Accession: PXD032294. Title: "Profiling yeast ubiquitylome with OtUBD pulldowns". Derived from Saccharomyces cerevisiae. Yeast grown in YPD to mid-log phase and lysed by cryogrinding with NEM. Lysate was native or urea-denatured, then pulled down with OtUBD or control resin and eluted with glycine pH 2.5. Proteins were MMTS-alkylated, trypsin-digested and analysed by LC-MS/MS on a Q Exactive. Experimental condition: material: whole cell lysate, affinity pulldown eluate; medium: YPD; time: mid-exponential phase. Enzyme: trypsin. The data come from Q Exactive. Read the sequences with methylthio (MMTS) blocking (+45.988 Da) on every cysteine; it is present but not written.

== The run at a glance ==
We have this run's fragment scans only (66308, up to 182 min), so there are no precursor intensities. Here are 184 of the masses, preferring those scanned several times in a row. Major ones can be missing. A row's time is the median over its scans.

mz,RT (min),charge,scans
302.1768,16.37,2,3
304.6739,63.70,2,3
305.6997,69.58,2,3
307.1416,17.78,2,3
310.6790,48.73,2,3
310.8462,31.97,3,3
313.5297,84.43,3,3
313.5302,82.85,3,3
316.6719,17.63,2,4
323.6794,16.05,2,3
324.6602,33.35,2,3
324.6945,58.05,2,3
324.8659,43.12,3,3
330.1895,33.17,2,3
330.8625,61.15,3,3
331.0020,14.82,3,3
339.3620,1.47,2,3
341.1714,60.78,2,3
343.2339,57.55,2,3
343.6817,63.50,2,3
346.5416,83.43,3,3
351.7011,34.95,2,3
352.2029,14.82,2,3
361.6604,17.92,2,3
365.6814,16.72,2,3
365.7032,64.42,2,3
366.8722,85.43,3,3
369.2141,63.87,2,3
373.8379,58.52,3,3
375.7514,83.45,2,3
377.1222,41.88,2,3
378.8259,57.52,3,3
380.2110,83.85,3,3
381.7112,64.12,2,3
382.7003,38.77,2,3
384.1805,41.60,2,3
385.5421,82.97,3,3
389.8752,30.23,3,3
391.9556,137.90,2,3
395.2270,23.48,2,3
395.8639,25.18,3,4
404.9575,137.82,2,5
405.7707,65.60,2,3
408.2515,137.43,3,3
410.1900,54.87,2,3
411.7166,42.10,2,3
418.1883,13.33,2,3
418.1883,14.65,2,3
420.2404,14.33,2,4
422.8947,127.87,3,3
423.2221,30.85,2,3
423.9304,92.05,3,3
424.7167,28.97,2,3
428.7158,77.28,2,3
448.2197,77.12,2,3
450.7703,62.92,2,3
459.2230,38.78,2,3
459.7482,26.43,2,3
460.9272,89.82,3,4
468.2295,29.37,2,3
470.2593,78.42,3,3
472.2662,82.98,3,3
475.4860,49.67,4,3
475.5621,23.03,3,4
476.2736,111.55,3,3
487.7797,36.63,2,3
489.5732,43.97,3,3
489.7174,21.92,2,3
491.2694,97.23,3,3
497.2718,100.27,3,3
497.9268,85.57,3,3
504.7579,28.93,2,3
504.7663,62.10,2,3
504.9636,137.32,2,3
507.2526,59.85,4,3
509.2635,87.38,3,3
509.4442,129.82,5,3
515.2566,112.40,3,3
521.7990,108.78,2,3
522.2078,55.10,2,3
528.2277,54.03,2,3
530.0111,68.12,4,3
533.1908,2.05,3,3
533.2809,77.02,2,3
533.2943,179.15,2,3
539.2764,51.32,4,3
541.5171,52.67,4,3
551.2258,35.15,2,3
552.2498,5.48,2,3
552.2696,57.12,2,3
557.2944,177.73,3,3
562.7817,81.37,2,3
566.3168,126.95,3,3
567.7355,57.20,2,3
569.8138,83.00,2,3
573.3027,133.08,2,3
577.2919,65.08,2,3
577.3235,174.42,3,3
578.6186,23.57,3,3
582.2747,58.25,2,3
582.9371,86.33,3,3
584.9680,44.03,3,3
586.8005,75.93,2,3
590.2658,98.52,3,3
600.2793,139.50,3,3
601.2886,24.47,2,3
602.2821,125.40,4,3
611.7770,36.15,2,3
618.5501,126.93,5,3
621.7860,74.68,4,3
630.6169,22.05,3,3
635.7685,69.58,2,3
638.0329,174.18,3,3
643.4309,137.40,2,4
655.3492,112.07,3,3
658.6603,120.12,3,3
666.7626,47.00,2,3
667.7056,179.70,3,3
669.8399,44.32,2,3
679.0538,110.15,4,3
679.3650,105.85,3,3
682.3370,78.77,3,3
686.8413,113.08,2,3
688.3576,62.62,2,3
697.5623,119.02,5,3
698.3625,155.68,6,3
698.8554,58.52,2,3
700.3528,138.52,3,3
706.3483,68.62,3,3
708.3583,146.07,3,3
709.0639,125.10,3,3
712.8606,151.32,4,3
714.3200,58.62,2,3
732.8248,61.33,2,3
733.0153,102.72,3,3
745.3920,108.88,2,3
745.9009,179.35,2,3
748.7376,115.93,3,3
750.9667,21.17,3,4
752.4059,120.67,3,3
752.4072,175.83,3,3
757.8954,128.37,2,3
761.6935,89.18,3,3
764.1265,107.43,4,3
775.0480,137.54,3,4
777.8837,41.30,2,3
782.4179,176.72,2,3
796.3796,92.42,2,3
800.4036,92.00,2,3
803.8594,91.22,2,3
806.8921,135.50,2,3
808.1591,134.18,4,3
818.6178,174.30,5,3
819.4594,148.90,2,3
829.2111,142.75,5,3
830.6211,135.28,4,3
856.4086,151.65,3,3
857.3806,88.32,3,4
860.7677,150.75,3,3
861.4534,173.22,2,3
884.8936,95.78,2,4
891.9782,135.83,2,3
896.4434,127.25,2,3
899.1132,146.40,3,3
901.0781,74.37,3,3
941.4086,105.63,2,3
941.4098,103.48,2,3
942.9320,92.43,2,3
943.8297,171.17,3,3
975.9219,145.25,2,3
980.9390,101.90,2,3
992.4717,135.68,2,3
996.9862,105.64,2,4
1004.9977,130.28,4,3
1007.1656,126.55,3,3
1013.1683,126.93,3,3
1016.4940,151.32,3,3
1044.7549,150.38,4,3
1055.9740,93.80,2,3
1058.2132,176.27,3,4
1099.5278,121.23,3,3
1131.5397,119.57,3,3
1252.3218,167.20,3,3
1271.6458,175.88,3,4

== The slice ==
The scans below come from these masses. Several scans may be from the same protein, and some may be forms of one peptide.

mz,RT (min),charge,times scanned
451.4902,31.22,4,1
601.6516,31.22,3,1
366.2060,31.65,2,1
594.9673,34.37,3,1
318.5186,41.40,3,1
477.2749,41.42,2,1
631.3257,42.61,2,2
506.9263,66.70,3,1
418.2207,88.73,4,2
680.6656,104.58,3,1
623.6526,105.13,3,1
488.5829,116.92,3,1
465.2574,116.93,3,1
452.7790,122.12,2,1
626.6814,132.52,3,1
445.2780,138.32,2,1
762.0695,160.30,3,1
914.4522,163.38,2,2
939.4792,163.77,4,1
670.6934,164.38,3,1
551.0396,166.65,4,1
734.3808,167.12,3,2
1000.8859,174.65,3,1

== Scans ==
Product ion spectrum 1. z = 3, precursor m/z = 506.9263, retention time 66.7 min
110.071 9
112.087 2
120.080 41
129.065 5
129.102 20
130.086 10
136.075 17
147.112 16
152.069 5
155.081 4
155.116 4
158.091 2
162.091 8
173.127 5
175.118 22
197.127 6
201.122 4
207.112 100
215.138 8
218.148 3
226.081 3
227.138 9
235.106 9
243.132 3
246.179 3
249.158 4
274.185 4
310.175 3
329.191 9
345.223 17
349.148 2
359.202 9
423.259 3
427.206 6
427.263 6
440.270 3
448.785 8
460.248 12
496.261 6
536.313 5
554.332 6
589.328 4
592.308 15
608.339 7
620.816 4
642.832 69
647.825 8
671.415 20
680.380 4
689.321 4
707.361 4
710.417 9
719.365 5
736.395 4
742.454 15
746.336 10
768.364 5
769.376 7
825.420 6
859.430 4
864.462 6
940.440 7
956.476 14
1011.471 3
Best candidate: SFTARPLGGGDDAVR - 99%
Peak identities:
* 112.09 = imm(R-NH3)
* 120.08 = imm(F)
* 158.09 = y1-NH3
* 175.12 = y1
* 207.11 = a2
* 235.11 = b2
* 274.19 = y2
* 329.19 = int TAR
* 345.22 = y3
* 460.25 = y4
* 592.31 = y12 2+
* 642.83 = y13 2+
* 689.32 = y7
* 707.36 = y14-H2O 2+
* 746.34 = y8
* 956.48 = y10

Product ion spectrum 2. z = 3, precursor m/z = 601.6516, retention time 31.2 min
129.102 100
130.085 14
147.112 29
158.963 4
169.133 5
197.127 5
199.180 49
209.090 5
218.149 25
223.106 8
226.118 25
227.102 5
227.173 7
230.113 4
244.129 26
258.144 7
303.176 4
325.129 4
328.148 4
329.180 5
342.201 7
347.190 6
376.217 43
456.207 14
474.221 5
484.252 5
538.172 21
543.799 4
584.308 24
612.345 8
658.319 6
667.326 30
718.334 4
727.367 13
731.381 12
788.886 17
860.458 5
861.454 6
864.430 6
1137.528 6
Best candidate: LLDKPVGTDHDKHEAK - 99%
Peak identities:
* 129.10 = y1-H2O
* 130.09 = y1-NH3
* 147.11 = y1
* 169.13 = int PV-CO
* 197.13 = int PV
* 199.18 = a2
* 218.15 = y2
* 227.17 = b2
* 244.13 = int DK
* 258.14 = int VGT
* 329.18 = y3-H2O
* 342.20 = b3
* 347.19 = y3
* 484.25 = y4
* 612.35 = y5
* 658.32 = y12-H2O 2+
* 667.33 = y12 2+
* 727.37 = y6
* 788.89 = y14 2+
* 864.43 = y7
* 1137.53 = y10

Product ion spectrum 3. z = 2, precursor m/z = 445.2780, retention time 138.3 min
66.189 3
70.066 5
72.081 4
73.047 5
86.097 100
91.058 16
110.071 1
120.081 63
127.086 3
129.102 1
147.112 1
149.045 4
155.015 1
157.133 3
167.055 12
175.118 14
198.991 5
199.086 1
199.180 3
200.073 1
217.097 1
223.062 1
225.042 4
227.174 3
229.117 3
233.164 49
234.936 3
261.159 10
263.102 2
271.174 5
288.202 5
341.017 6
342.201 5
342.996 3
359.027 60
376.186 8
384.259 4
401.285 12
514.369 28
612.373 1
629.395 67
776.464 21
Best candidate: LFDILIR - 99%
Peak identities:
* 86.10 = imm(L/I)
* 120.08 = imm(F)
* 175.12 = y1
* 199.18 = int IL-CO
* 227.17 = int IL
* 229.12 = int DI
* 233.16 = a2
* 261.16 = b2
* 263.10 = int FD
* 271.17 = y2-NH3
* 288.20 = y2
* 342.20 = int DIL
* 376.19 = b3
* 384.26 = y3-NH3
* 401.29 = y3
* 514.37 = y4
* 612.37 = y5-NH3
* 629.40 = y5
* 776.46 = y6

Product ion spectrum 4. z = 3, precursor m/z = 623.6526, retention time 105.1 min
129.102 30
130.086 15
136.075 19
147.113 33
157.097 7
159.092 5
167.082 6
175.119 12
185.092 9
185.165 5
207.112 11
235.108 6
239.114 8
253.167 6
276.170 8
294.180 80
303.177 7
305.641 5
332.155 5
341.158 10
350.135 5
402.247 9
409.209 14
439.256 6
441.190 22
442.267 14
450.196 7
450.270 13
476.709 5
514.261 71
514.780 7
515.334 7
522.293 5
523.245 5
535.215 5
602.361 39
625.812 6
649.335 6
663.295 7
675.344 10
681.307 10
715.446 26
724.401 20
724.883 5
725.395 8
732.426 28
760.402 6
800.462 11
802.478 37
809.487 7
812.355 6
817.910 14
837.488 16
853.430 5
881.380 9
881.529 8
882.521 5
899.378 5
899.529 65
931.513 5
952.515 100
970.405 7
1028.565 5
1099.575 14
Best candidate: THFHSAMSAPSLSLLNR - 99%
Peak identities:
* 175.12 = y1
* 239.11 = b2
* 305.64 = b5 2+
* 332.16 = b6-H2O 2+
* 341.16 = b6 2+
* 402.25 = y3
* 441.19 = b8-H2O 2+
* 450.20 = b8 2+
* 450.27 = y8 2+
* 476.71 = b9-H2O 2+
* 515.33 = y4
* 523.25 = b4
* 602.36 = y5
* 663.30 = b6-H2O
* 681.31 = b6
* 715.45 = y6
* 802.48 = y7
* 812.36 = b7
* 881.38 = b8-H2O
* 881.53 = y8-H2O
* 882.52 = y8-NH3
* 899.38 = b8
* 899.53 = y8
* 970.41 = b9

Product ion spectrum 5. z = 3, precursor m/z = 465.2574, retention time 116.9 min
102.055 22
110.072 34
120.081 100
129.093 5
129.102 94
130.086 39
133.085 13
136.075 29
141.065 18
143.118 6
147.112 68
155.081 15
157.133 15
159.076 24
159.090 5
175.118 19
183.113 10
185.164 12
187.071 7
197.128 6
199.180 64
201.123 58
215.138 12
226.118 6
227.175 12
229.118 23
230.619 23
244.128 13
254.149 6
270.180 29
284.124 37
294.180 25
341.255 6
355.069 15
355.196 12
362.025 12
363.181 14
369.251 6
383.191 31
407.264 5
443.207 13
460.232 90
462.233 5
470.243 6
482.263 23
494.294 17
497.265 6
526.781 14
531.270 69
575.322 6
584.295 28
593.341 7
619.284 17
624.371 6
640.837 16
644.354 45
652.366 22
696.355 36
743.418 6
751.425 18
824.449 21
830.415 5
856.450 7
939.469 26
Best candidate: ILDLDKSDSLFK - 99%
Peak identities:
* 120.08 = imm(F)
* 129.10 = y1-H2O
* 130.09 = y1-NH3
* 147.11 = y1
* 199.18 = a2
* 227.18 = b2
* 294.18 = y2
* 407.26 = y3
* 470.24 = y8 2+
* 494.29 = y4
* 526.78 = y9 2+
* 584.30 = y10 2+
* 640.84 = y11 2+
* 696.36 = y6
* 824.45 = y7
* 939.47 = y8

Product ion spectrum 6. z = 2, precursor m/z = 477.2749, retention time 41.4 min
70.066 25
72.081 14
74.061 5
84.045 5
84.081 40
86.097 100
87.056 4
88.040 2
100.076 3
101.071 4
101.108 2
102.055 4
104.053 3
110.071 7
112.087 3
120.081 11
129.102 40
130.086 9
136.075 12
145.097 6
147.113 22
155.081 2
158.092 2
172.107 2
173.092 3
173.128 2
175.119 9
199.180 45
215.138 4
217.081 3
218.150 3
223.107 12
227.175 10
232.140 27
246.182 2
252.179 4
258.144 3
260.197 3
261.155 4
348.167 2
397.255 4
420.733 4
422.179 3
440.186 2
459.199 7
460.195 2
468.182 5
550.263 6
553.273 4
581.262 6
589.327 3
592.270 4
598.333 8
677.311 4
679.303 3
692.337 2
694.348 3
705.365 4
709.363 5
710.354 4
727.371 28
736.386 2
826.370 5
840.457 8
Best candidate: LLESNHLK - 99%
Peak identities:
* 84.05 = imm(E-H2O)
* 84.08 = imm(K-NH3)
* 86.10 = imm(L/I)
* 87.06 = imm(N)
* 101.11 = imm(K)
* 102.06 = imm(E)
* 110.07 = imm(H)
* 129.10 = y1-H2O
* 130.09 = y1-NH3
* 147.11 = y1
* 199.18 = a2
* 217.08 = int ES
* 227.18 = b2
* 260.20 = y2
* 397.26 = y3
* 420.73 = y7 2+
* 468.18 = int ESNH
* 598.33 = y5
* 694.35 = b6
* 709.36 = y6-H2O
* 710.35 = y6-NH3
* 727.37 = y6
* 840.46 = y7

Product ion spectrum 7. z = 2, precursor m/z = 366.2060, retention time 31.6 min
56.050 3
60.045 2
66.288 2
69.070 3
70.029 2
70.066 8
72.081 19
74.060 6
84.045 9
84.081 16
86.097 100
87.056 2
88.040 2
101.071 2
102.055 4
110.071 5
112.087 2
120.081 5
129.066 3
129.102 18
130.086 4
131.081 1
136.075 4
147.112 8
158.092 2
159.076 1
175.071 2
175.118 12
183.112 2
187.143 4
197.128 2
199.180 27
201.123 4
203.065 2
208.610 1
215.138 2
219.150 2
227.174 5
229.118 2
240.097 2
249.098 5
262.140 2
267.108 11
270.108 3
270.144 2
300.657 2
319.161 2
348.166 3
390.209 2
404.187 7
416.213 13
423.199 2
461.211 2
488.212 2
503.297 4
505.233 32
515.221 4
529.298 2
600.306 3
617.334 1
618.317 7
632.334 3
Best candidate: ILTGGDR - 90%
Peak identities:
* 74.06 = imm(T)
* 86.10 = imm(L/I)
* 88.04 = imm(D)
* 112.09 = imm(R-NH3)
* 131.08 = int TG-CO
* 158.09 = y1-NH3
* 159.08 = int TG
* 175.12 = y1
* 187.14 = int LT-CO
* 197.13 = int LT-H2O
* 199.18 = a2
* 215.14 = int LT
* 227.17 = b2
* 300.66 = y6-H2O 2+
* 404.19 = y4
* 488.21 = y5-NH3
* 505.23 = y5
* 600.31 = y6-H2O
* 618.32 = y6

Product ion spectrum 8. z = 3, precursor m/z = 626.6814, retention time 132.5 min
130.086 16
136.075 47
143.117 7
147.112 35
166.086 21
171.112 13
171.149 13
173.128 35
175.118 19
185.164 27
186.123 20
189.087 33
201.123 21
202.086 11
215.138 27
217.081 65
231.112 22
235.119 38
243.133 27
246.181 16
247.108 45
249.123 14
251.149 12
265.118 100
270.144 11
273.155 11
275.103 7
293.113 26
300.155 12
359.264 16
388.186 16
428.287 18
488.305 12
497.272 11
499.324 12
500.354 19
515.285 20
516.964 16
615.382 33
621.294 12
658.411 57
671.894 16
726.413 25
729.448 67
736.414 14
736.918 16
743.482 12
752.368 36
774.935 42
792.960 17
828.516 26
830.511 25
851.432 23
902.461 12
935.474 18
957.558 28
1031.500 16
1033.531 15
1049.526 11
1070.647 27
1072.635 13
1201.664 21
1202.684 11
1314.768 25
Best candidate: SELPHLEELSKDVLLR - 99%
Peak identities:
* 175.12 = y1
* 189.09 = a2
* 217.08 = b2
* 500.35 = y4
* 516.96 = y13 3+
* 615.38 = y5
* 726.41 = y12 2+
* 743.48 = y6
* 774.94 = y13 2+
* 830.51 = y7
* 1072.64 = y9
* 1201.66 = y10
* 1314.77 = y11

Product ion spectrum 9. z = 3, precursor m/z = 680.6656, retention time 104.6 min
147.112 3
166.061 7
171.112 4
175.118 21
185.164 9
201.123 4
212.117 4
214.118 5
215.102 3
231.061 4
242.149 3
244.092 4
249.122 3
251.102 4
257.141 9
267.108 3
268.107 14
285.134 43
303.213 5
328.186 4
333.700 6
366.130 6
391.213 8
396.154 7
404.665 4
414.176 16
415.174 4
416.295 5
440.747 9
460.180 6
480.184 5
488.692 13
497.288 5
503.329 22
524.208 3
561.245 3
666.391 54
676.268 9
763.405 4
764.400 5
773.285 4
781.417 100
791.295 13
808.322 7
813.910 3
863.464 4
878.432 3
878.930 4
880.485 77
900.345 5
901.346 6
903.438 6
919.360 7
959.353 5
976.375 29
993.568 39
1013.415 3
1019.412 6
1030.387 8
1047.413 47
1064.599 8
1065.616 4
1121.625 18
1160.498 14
Best candidate: FHEFDDQGALVDYSLKR - 99%
Peak identities:
* 175.12 = y1
* 201.12 = int SL
* 215.10 = int VD
* 231.06 = int DD
* 242.15 = int GAL
* 244.09 = int DQ
* 251.10 = int YS
* 257.14 = a2
* 267.11 = int HE
* 285.13 = b2
* 303.21 = y2
* 328.19 = int LVD
* 333.70 = y5 2+
* 366.13 = int DYS
* 391.21 = y6 2+
* 396.15 = b6 2+
* 414.18 = b3
* 416.30 = y3
* 440.75 = y7 2+
* 460.18 = b7 2+
* 480.18 = b8-NH3 2+
* 488.69 = b8 2+
* 497.29 = y8 2+
* 503.33 = y4
* 524.21 = b9 2+
* 561.25 = b4
* 666.39 = y5
* 676.27 = b5
* 763.41 = y6-H2O
* 764.40 = y6-NH3
* 773.29 = b6-H2O
* 781.42 = y6
* 791.30 = b6
* 813.91 = y14 2+
* 863.46 = y7-NH3
* 878.43 = y15 2+
* 878.93 = y15 2+ 13C
* 880.49 = y7
* 901.35 = b7-H2O
* 919.36 = b7
* 959.35 = b8-NH3
* 976.38 = b8
* 993.57 = y8
* 1019.41 = a9
* 1030.39 = b9-NH3
* 1047.41 = b9
* 1064.60 = y9
* 1121.63 = y10
* 1160.50 = b10

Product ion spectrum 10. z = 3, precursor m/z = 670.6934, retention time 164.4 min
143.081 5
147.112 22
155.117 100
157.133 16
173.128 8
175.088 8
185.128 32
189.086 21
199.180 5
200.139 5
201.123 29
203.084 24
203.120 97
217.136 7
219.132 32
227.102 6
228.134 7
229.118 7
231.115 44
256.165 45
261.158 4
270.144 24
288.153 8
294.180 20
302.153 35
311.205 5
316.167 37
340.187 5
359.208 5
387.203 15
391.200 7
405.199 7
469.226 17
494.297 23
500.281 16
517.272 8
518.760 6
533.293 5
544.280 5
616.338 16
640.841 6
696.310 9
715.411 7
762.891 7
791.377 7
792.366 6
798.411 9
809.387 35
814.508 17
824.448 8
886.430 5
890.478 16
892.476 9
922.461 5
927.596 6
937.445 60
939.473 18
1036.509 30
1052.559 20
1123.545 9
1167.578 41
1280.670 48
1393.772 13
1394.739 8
Against scan 5, this peptide measures about 616.31 Da heavier. Recurring here: scan 5's y1, y2, y4, y7, y8 and y11 2+.
Best candidate: VMALAMILDLDKSDSLFK - 99%
Peak identities:
* 147.11 = y1
* 203.12 = a2
* 231.12 = b2
* 256.17 = int ALA
* 294.18 = y2
* 302.15 = b3
* 316.17 = int MAL
* 387.20 = int MALA
* 494.30 = y4
* 640.84 = y11 2+
* 762.89 = y13 2+
* 798.41 = y14 2+
* 824.45 = y7
* 890.48 = y16 2+
* 939.47 = y8
* 1052.56 = y9
* 1167.58 = y10
* 1280.67 = y11

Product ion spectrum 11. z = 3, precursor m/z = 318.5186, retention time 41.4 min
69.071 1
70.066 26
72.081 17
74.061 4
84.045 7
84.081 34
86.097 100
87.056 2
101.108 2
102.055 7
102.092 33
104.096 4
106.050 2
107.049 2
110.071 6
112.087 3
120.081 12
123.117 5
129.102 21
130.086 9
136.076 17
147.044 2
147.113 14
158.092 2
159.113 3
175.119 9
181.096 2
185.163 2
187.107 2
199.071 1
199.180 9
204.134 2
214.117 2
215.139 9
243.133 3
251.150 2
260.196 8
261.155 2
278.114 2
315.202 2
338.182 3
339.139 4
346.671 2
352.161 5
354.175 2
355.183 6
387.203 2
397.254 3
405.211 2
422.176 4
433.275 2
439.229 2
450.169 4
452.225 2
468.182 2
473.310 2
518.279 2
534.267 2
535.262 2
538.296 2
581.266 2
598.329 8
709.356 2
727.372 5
Same neutral mass as scan 6, at another charge and at about the same time. The peaks in common include scan 6's y1, y2, y3, y5 and y6.
Best candidate: LLESNHLK - 99%
Peak identities:
* 74.06 = y1 2+
* 84.05 = imm(E-H2O)
* 84.08 = imm(K-NH3)
* 86.10 = imm(L/I)
* 87.06 = imm(N)
* 101.11 = imm(K)
* 102.06 = imm(E)
* 110.07 = imm(H)
* 129.10 = y1-H2O
* 130.09 = y1-NH3
* 147.11 = y1
* 199.18 = a2
* 260.20 = y2
* 339.14 = int SNH
* 355.18 = y6-H2O 2+
* 397.25 = y3
* 452.23 = int SNHL
* 468.18 = int ESNH
* 598.33 = y5
* 709.36 = y6-H2O
* 727.37 = y6

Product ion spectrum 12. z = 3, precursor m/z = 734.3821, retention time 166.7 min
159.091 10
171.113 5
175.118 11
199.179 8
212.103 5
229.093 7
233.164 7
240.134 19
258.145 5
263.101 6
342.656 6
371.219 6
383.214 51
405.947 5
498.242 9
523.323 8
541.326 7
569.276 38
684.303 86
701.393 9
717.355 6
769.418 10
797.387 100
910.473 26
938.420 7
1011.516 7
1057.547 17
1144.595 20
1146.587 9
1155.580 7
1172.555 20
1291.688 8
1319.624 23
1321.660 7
Best candidate: EKGLINNLFDFLLDADHAR - 99%
Peak identities:
* 171.11 = int GL
* 175.12 = y1
* 229.09 = int NN
* 240.13 = b2-H2O
* 258.15 = b2
* 263.10 = int FD
* 342.66 = y6 2+
* 383.21 = y3
* 498.24 = y4
* 523.32 = b5-H2O
* 541.33 = b5
* 569.28 = y5
* 684.30 = y6
* 769.42 = b7
* 797.39 = y7
* 910.47 = y8
* 1057.55 = y9
* 1144.60 = b10
* 1172.56 = y10
* 1319.62 = y11

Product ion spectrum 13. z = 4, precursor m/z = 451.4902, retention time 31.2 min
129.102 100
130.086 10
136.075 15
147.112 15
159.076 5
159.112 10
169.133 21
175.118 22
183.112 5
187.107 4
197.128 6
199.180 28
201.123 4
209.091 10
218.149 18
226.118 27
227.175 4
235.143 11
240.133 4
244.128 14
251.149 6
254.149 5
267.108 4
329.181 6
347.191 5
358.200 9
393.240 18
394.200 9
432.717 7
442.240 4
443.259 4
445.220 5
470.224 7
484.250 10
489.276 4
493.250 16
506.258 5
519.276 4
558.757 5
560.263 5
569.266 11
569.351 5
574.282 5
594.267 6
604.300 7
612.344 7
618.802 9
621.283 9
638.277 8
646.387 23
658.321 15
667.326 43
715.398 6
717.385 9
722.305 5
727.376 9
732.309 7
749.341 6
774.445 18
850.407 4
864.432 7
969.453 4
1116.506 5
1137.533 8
The same neutral mass as scan 2, in a different charge state and at about the same time. Recurring here: that scan's y2, y3, y4, y5, y6, y7, y10 and y12 2+.
Best candidate: LLDKPVGTDHDKHEAK - 99%
Peak identities:
* 129.10 = y1-H2O
* 130.09 = y1-NH3
* 147.11 = y1
* 199.18 = a2
* 201.12 = y2-NH3
* 218.15 = y2
* 227.18 = b2
* 254.15 = int PVG
* 329.18 = y3-H2O
* 347.19 = y3
* 432.72 = y7 2+
* 445.22 = y12 3+
* 470.22 = int PVGTD
* 484.25 = y4
* 560.26 = y10-H2O 2+
* 569.27 = y10 2+
* 612.34 = y5
* 618.80 = y11 2+
* 658.32 = y12-H2O 2+
* 667.33 = y12 2+
* 727.38 = y6
* 864.43 = y7
* 1137.53 = y10

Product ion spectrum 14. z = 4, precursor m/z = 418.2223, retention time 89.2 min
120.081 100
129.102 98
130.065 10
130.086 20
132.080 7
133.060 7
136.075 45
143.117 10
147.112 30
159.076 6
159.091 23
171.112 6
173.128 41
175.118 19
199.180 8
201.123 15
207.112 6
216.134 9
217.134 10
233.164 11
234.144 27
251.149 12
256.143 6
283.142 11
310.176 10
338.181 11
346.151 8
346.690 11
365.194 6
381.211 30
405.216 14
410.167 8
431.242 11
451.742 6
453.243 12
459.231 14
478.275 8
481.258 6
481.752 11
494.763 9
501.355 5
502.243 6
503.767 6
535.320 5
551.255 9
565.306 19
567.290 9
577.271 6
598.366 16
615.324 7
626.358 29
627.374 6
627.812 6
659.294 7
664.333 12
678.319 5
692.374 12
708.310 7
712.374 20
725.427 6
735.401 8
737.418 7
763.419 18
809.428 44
Best candidate: SLKPEHVNTPWFSK - 99%
Peak identities:
* 120.08 = imm(F)
* 129.10 = y1-H2O
* 130.09 = y1-NH3
* 147.11 = y1
* 159.09 = imm(W)
* 173.13 = a2
* 201.12 = b2
* 216.13 = y2-H2O
* 234.14 = y2
* 346.69 = b6 2+
* 381.21 = y3
* 453.24 = b8 2+
* 494.76 = b9-H2O 2+
* 503.77 = b9 2+
* 567.29 = y4
* 577.27 = int PEHVN
* 678.32 = int PEHVNT
* 692.37 = b6
Likely also present: VARPTSLHPFNIYR, charge 4, m/z 418.48; its peaks: b2 171.11, y1 175.12, y2 338.18, y4 565.31, y5 712.37, b7 725.43, y6 809.43

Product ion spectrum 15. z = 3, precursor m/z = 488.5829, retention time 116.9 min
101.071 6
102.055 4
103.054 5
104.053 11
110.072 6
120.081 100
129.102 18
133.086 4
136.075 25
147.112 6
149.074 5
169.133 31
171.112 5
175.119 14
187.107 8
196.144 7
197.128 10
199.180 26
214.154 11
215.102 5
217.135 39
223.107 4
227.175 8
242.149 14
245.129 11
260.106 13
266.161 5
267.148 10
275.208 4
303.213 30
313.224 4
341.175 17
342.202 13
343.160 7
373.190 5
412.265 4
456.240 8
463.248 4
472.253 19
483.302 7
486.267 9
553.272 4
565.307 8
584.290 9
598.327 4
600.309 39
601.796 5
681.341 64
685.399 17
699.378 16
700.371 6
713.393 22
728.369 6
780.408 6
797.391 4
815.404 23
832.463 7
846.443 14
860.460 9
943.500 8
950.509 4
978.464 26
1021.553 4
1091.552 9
Best candidate: IMQIYSYFDKR - 99%
Peak identities:
* 101.07 = imm(Q)
* 104.05 = imm(M)
* 120.08 = imm(F)
* 136.08 = imm(Y)
* 175.12 = y1
* 217.14 = a2
* 245.13 = b2
* 303.21 = y2
* 373.19 = b3
* 486.27 = b4
* 565.31 = y4
* 601.80 = y9-NH3 2+
* 728.37 = y5
* 797.39 = y6-H2O
* 815.40 = y6
* 978.46 = y7
* 1091.55 = y8
Likely also present: TRVENLFFPFTDAHKK, charge 4, m/z 488.26; its peaks: y1 147.11, y2 275.21, y3 412.27, y4 483.30, y5 598.33, b5 600.31, y6 699.38, b6 713.39, y7 846.44, b7 860.46, y8 943.50

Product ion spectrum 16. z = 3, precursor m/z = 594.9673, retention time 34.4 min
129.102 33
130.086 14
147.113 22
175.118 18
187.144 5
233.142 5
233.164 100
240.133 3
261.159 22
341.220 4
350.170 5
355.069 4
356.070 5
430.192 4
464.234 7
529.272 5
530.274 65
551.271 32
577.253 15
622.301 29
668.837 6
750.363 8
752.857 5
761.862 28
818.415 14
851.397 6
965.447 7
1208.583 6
Best candidate: FLGEKDKNTQASSTEK - 99%
Peak identities:
* 129.10 = y1-H2O
* 130.09 = y1-NH3
* 147.11 = y1
* 233.16 = a2
* 261.16 = b2
* 430.19 = int GEKD
* 464.23 = y4
* 551.27 = y5
* 622.30 = y6
* 668.84 = y12 2+
* 750.36 = y7
* 752.86 = y14-H2O 2+
* 761.86 = y14 2+
* 818.42 = y15 2+
* 851.40 = y8
* 965.45 = y9
* 1208.58 = y11

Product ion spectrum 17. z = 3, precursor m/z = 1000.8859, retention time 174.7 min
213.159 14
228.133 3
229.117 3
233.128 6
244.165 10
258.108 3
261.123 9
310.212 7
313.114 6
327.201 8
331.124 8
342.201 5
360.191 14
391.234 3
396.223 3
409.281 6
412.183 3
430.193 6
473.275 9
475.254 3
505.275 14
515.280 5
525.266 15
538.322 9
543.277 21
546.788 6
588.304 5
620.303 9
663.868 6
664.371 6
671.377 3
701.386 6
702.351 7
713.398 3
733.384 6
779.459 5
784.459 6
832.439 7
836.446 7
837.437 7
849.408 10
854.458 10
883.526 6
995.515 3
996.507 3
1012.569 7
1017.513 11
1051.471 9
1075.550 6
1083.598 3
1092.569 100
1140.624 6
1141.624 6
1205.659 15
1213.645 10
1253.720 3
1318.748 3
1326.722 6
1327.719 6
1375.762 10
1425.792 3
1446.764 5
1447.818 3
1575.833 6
Best candidate: VINSEPTIYPVLVEAGLIPYVIDNFPK - 99%
Peak identities:
* 213.16 = b2
* 228.13 = int IN
* 229.12 = int VE
* 233.13 = int YP-CO
* 244.17 = y2
* 258.11 = int EAG
* 261.12 = int YP
* 310.21 = int PVL
* 313.11 = int NSE-H2O
* 327.20 = b3
* 331.12 = int NSE
* 342.20 = int LVE
* 360.19 = int YPV
* 391.23 = y3
* 396.22 = b4-H2O
* 409.28 = int PVLV
* 473.28 = int IYPV
* 475.25 = int PTIY
* 505.28 = y4
* 515.28 = a5
* 525.27 = b5-H2O
* 538.32 = int PVLVE
* 543.28 = b5
* 546.79 = y9 2+
* 588.30 = int PYVID
* 620.30 = y5
* 671.38 = int PTIYPV
* 733.38 = y6
* 836.45 = b8-H2O
* 837.44 = b8-NH3
* 854.46 = b8
* 995.52 = y8
* 1017.51 = b9
* 1075.55 = y9-NH3
* 1092.57 = y9
* 1205.66 = y10
* 1213.65 = b11
* 1318.75 = y11
* 1326.72 = b12
* 1327.72 = b12 13C
* 1375.76 = y12
* 1425.79 = b13
* 1575.83 = y14

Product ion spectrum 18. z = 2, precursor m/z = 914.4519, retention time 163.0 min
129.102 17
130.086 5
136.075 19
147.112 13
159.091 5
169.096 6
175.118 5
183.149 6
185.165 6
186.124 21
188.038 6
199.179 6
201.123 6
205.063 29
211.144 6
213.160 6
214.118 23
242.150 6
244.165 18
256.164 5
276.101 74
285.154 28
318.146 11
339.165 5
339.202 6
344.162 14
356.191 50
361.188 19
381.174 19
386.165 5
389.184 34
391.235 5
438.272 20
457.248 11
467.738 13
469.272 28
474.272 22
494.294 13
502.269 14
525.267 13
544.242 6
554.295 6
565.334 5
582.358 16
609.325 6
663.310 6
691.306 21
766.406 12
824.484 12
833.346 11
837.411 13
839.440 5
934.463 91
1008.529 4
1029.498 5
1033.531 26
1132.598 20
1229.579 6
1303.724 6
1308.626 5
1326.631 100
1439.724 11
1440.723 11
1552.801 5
Best candidate: GM[Oxidation]ALLPAESWFDFSIK - 99%
Peak identities:
* 129.10 = y1-H2O
* 130.09 = y1-NH3
* 147.11 = y1
* 159.09 = imm(W)
* 205.06 = b2
* 276.10 = b3
* 361.19 = a4
* 389.18 = b4
* 438.27 = b5-CH4SO
* 474.27 = a5
* 494.29 = y4
* 502.27 = b5
* 609.33 = y5
* 1029.50 = y8
* 1229.58 = y10
* 1308.63 = y11-H2O
* 1326.63 = y11
* 1439.72 = y12
* 1440.72 = y12 13C
* 1552.80 = y13

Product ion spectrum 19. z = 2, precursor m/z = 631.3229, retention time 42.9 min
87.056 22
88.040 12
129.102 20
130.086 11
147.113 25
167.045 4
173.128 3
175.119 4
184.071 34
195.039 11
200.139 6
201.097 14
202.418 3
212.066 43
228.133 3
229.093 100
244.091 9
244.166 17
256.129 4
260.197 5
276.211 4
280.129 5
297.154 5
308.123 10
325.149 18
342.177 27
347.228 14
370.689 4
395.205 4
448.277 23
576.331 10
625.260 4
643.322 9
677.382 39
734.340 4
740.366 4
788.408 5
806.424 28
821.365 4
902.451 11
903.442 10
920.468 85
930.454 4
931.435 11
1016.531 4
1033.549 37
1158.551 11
Best candidate: NNINETQTSIK - 99%
Peak identities:
* 87.06 = a1
* 129.10 = y1-H2O
* 130.09 = y1-NH3
* 147.11 = y1
* 200.14 = int NI-CO
* 201.10 = a2
* 212.07 = b2-NH3
* 228.13 = int NI
* 229.09 = b2
* 244.09 = int NE
* 260.20 = y2
* 325.15 = b3-NH3
* 342.18 = b3
* 347.23 = y3
* 395.21 = y7-NH3 2+
* 448.28 = y4
* 576.33 = y5
* 677.38 = y6
* 788.41 = y7-H2O
* 806.42 = y7
* 902.45 = y8-H2O
* 903.44 = y8-NH3
* 920.47 = y8
* 1016.53 = y9-NH3
* 1033.55 = y9

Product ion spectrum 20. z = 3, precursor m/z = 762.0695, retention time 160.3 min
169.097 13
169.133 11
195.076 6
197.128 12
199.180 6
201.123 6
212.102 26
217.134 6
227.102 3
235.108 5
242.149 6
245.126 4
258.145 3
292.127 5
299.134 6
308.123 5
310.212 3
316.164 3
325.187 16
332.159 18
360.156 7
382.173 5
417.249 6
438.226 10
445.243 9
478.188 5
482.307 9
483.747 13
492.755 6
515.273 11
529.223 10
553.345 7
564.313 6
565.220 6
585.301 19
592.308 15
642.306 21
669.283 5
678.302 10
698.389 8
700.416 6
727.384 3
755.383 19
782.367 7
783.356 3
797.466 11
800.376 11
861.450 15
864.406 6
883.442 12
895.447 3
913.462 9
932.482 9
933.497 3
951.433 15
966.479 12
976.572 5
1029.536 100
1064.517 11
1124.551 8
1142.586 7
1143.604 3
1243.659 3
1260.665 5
Best candidate: ASPNSTEILQTIPAYIFYQK - 90%
Peak identities:
* 258.15 = y2-NH3
* 299.13 = int SPN
* 332.16 = int PAY
* 445.24 = int IPAY
* 515.27 = y8 2+
* 529.22 = int PNSTE
* 585.30 = y4
* 592.31 = int PAYIF
* 642.31 = int PNSTEI
* 669.28 = b7-H2O
* 698.39 = y5
* 782.37 = b8-H2O
* 783.36 = b8-NH3
* 800.38 = b8
* 861.45 = y6
* 895.45 = b9-H2O
* 913.46 = b9
* 932.48 = y7
* 1029.54 = y8
* 1124.55 = b11-H2O
* 1243.66 = y10

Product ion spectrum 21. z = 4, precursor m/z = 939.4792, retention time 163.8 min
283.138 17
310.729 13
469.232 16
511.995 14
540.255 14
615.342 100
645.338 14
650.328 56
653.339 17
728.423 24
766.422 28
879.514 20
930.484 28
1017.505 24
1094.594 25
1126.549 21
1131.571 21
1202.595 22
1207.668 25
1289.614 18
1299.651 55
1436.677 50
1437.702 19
Best candidate: TGIMHLLLSQLMAASEKDWLSEPANSSDLPENKK at M+1 - 90%
Peak identities:
* 283.14 = int PAN
* 540.26 = b5
* 615.34 = y5
* 650.33 = y12 2+
* 653.34 = b6
* 728.42 = y6
* 766.42 = b7
* 879.51 = b8
* 930.48 = y8
* 1017.51 = y9
* 1094.59 = b10
* 1131.57 = y10
* 1202.60 = y11
* 1207.67 = b11
* 1299.65 = y12

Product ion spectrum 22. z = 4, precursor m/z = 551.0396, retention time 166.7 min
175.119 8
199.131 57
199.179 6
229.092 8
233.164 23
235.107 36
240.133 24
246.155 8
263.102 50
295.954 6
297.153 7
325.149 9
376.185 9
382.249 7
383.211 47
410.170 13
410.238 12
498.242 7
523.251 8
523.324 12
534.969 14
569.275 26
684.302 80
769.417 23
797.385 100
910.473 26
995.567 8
The same neutral mass as scan 12, at another charge and at about the same time. Shared peaks include that scan's b7, y1, y3, y4, y5, y6, y7 and y8.
Best candidate: EKGLINNLFDFLLDADHAR - 99%
Peak identities:
* 175.12 = y1
* 229.09 = int NN
* 235.11 = int FD-CO
* 240.13 = b2-H2O
* 246.16 = y2
* 263.10 = int FD
* 297.15 = b3-H2O
* 376.19 = int LFD
* 383.21 = y3
* 410.17 = int FDF
* 410.24 = b4-H2O
* 498.24 = y4
* 523.25 = int LFDF
* 523.32 = b5-H2O
* 569.28 = y5
* 684.30 = y6
* 769.42 = b7
* 797.39 = y7
* 910.47 = y8

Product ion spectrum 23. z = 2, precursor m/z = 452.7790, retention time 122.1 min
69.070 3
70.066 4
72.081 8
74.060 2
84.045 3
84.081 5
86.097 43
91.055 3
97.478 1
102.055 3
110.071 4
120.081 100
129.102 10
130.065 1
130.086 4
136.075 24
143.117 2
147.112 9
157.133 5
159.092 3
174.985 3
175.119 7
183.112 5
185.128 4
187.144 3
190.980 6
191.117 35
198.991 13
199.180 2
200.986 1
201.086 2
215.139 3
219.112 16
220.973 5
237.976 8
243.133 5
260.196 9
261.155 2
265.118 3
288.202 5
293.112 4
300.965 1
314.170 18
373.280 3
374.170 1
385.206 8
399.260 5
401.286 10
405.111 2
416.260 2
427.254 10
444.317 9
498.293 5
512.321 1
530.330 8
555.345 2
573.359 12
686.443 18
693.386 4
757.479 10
Best candidate: FAIEAIIK - 99%
Peak identities:
* 84.05 = imm(E-H2O)
* 84.08 = imm(K-NH3)
* 86.10 = imm(L/I)
* 102.06 = imm(E)
* 120.08 = imm(F)
* 129.10 = y1-H2O
* 130.09 = y1-NH3
* 147.11 = y1
* 157.13 = int AI-CO
* 185.13 = int AI
* 191.12 = a2
* 201.09 = int EA
* 215.14 = int IE-CO
* 219.11 = b2
* 243.13 = int IE
* 260.20 = y2
* 314.17 = int AIE
* 373.28 = y3
* 385.21 = int AIEA
* 427.25 = int IEAI
* 444.32 = y4
* 555.35 = y5-H2O
* 573.36 = y5
* 686.44 = y6
* 757.48 = y7

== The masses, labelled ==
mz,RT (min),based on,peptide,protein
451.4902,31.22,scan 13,LLDKPVGTDHDKHEAK,TOM1
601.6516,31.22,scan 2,LLDKPVGTDHDKHEAK,TOM1
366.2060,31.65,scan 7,ILTGGDR,TOM1
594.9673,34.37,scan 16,FLGEKDKNTQASSTEK,TOM1
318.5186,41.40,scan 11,LLESNHLK,TOM1
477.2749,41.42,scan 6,LLESNHLK,TOM1
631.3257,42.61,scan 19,NNINETQTSIK,TOM1
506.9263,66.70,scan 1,SFTARPLGGGDDAVR,TOM1
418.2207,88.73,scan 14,SLKPEHVNTPWFSK,TOM1
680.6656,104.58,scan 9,FHEFDDQGALVDYSLKR,TOM1
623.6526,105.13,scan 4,THFHSAMSAPSLSLLNR,TOM1
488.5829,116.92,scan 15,IMQIYSYFDKR,TOM1
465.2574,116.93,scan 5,ILDLDKSDSLFK,TOM1
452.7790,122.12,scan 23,FAIEAIIK,TOM1
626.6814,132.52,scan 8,SELPHLEELSKDVLLR,TOM1
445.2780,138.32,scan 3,LFDILIR,TOM1
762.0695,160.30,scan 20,ASPNSTEILQTIPAYIFYQK,TOM1
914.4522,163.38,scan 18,GM[Oxidation]ALLPAESWFDFSIK,TOM1
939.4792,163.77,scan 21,TGIMHLLLSQLMAASEKDWLSEPANSSDLPENKK at M+1,TOM1
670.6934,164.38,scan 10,VMALAMILDLDKSDSLFK,TOM1
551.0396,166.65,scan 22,EKGLINNLFDFLLDADHAR,TOM1
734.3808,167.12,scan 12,EKGLINNLFDFLLDADHAR,TOM1
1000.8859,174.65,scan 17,VINSEPTIYPVLVEAGLIPYVIDNFPK,TOM1

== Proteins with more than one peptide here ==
- Scans 1, 2, 3, 4, 5, 6, 7, 8, 9, 10, 11, 12, 13, 14, 15, 16, 17, 18, 19, 20, 21, 22 and 23: 20 peptides of E3 ubiquitin-protein ligase TOM1 (TOM1, Q03280). These scans cover residues 227-237, 258-273, 568-594, 625-650, 868-878, 1034-1053, 1142-1159, 1377-1390, 1402-1417, 1437-1443, 1527-1541, 1571-1603, 1610-1643, 1705-1720, 1763-1770, 1781-1788 and 2144-2160 of its 3268 residues.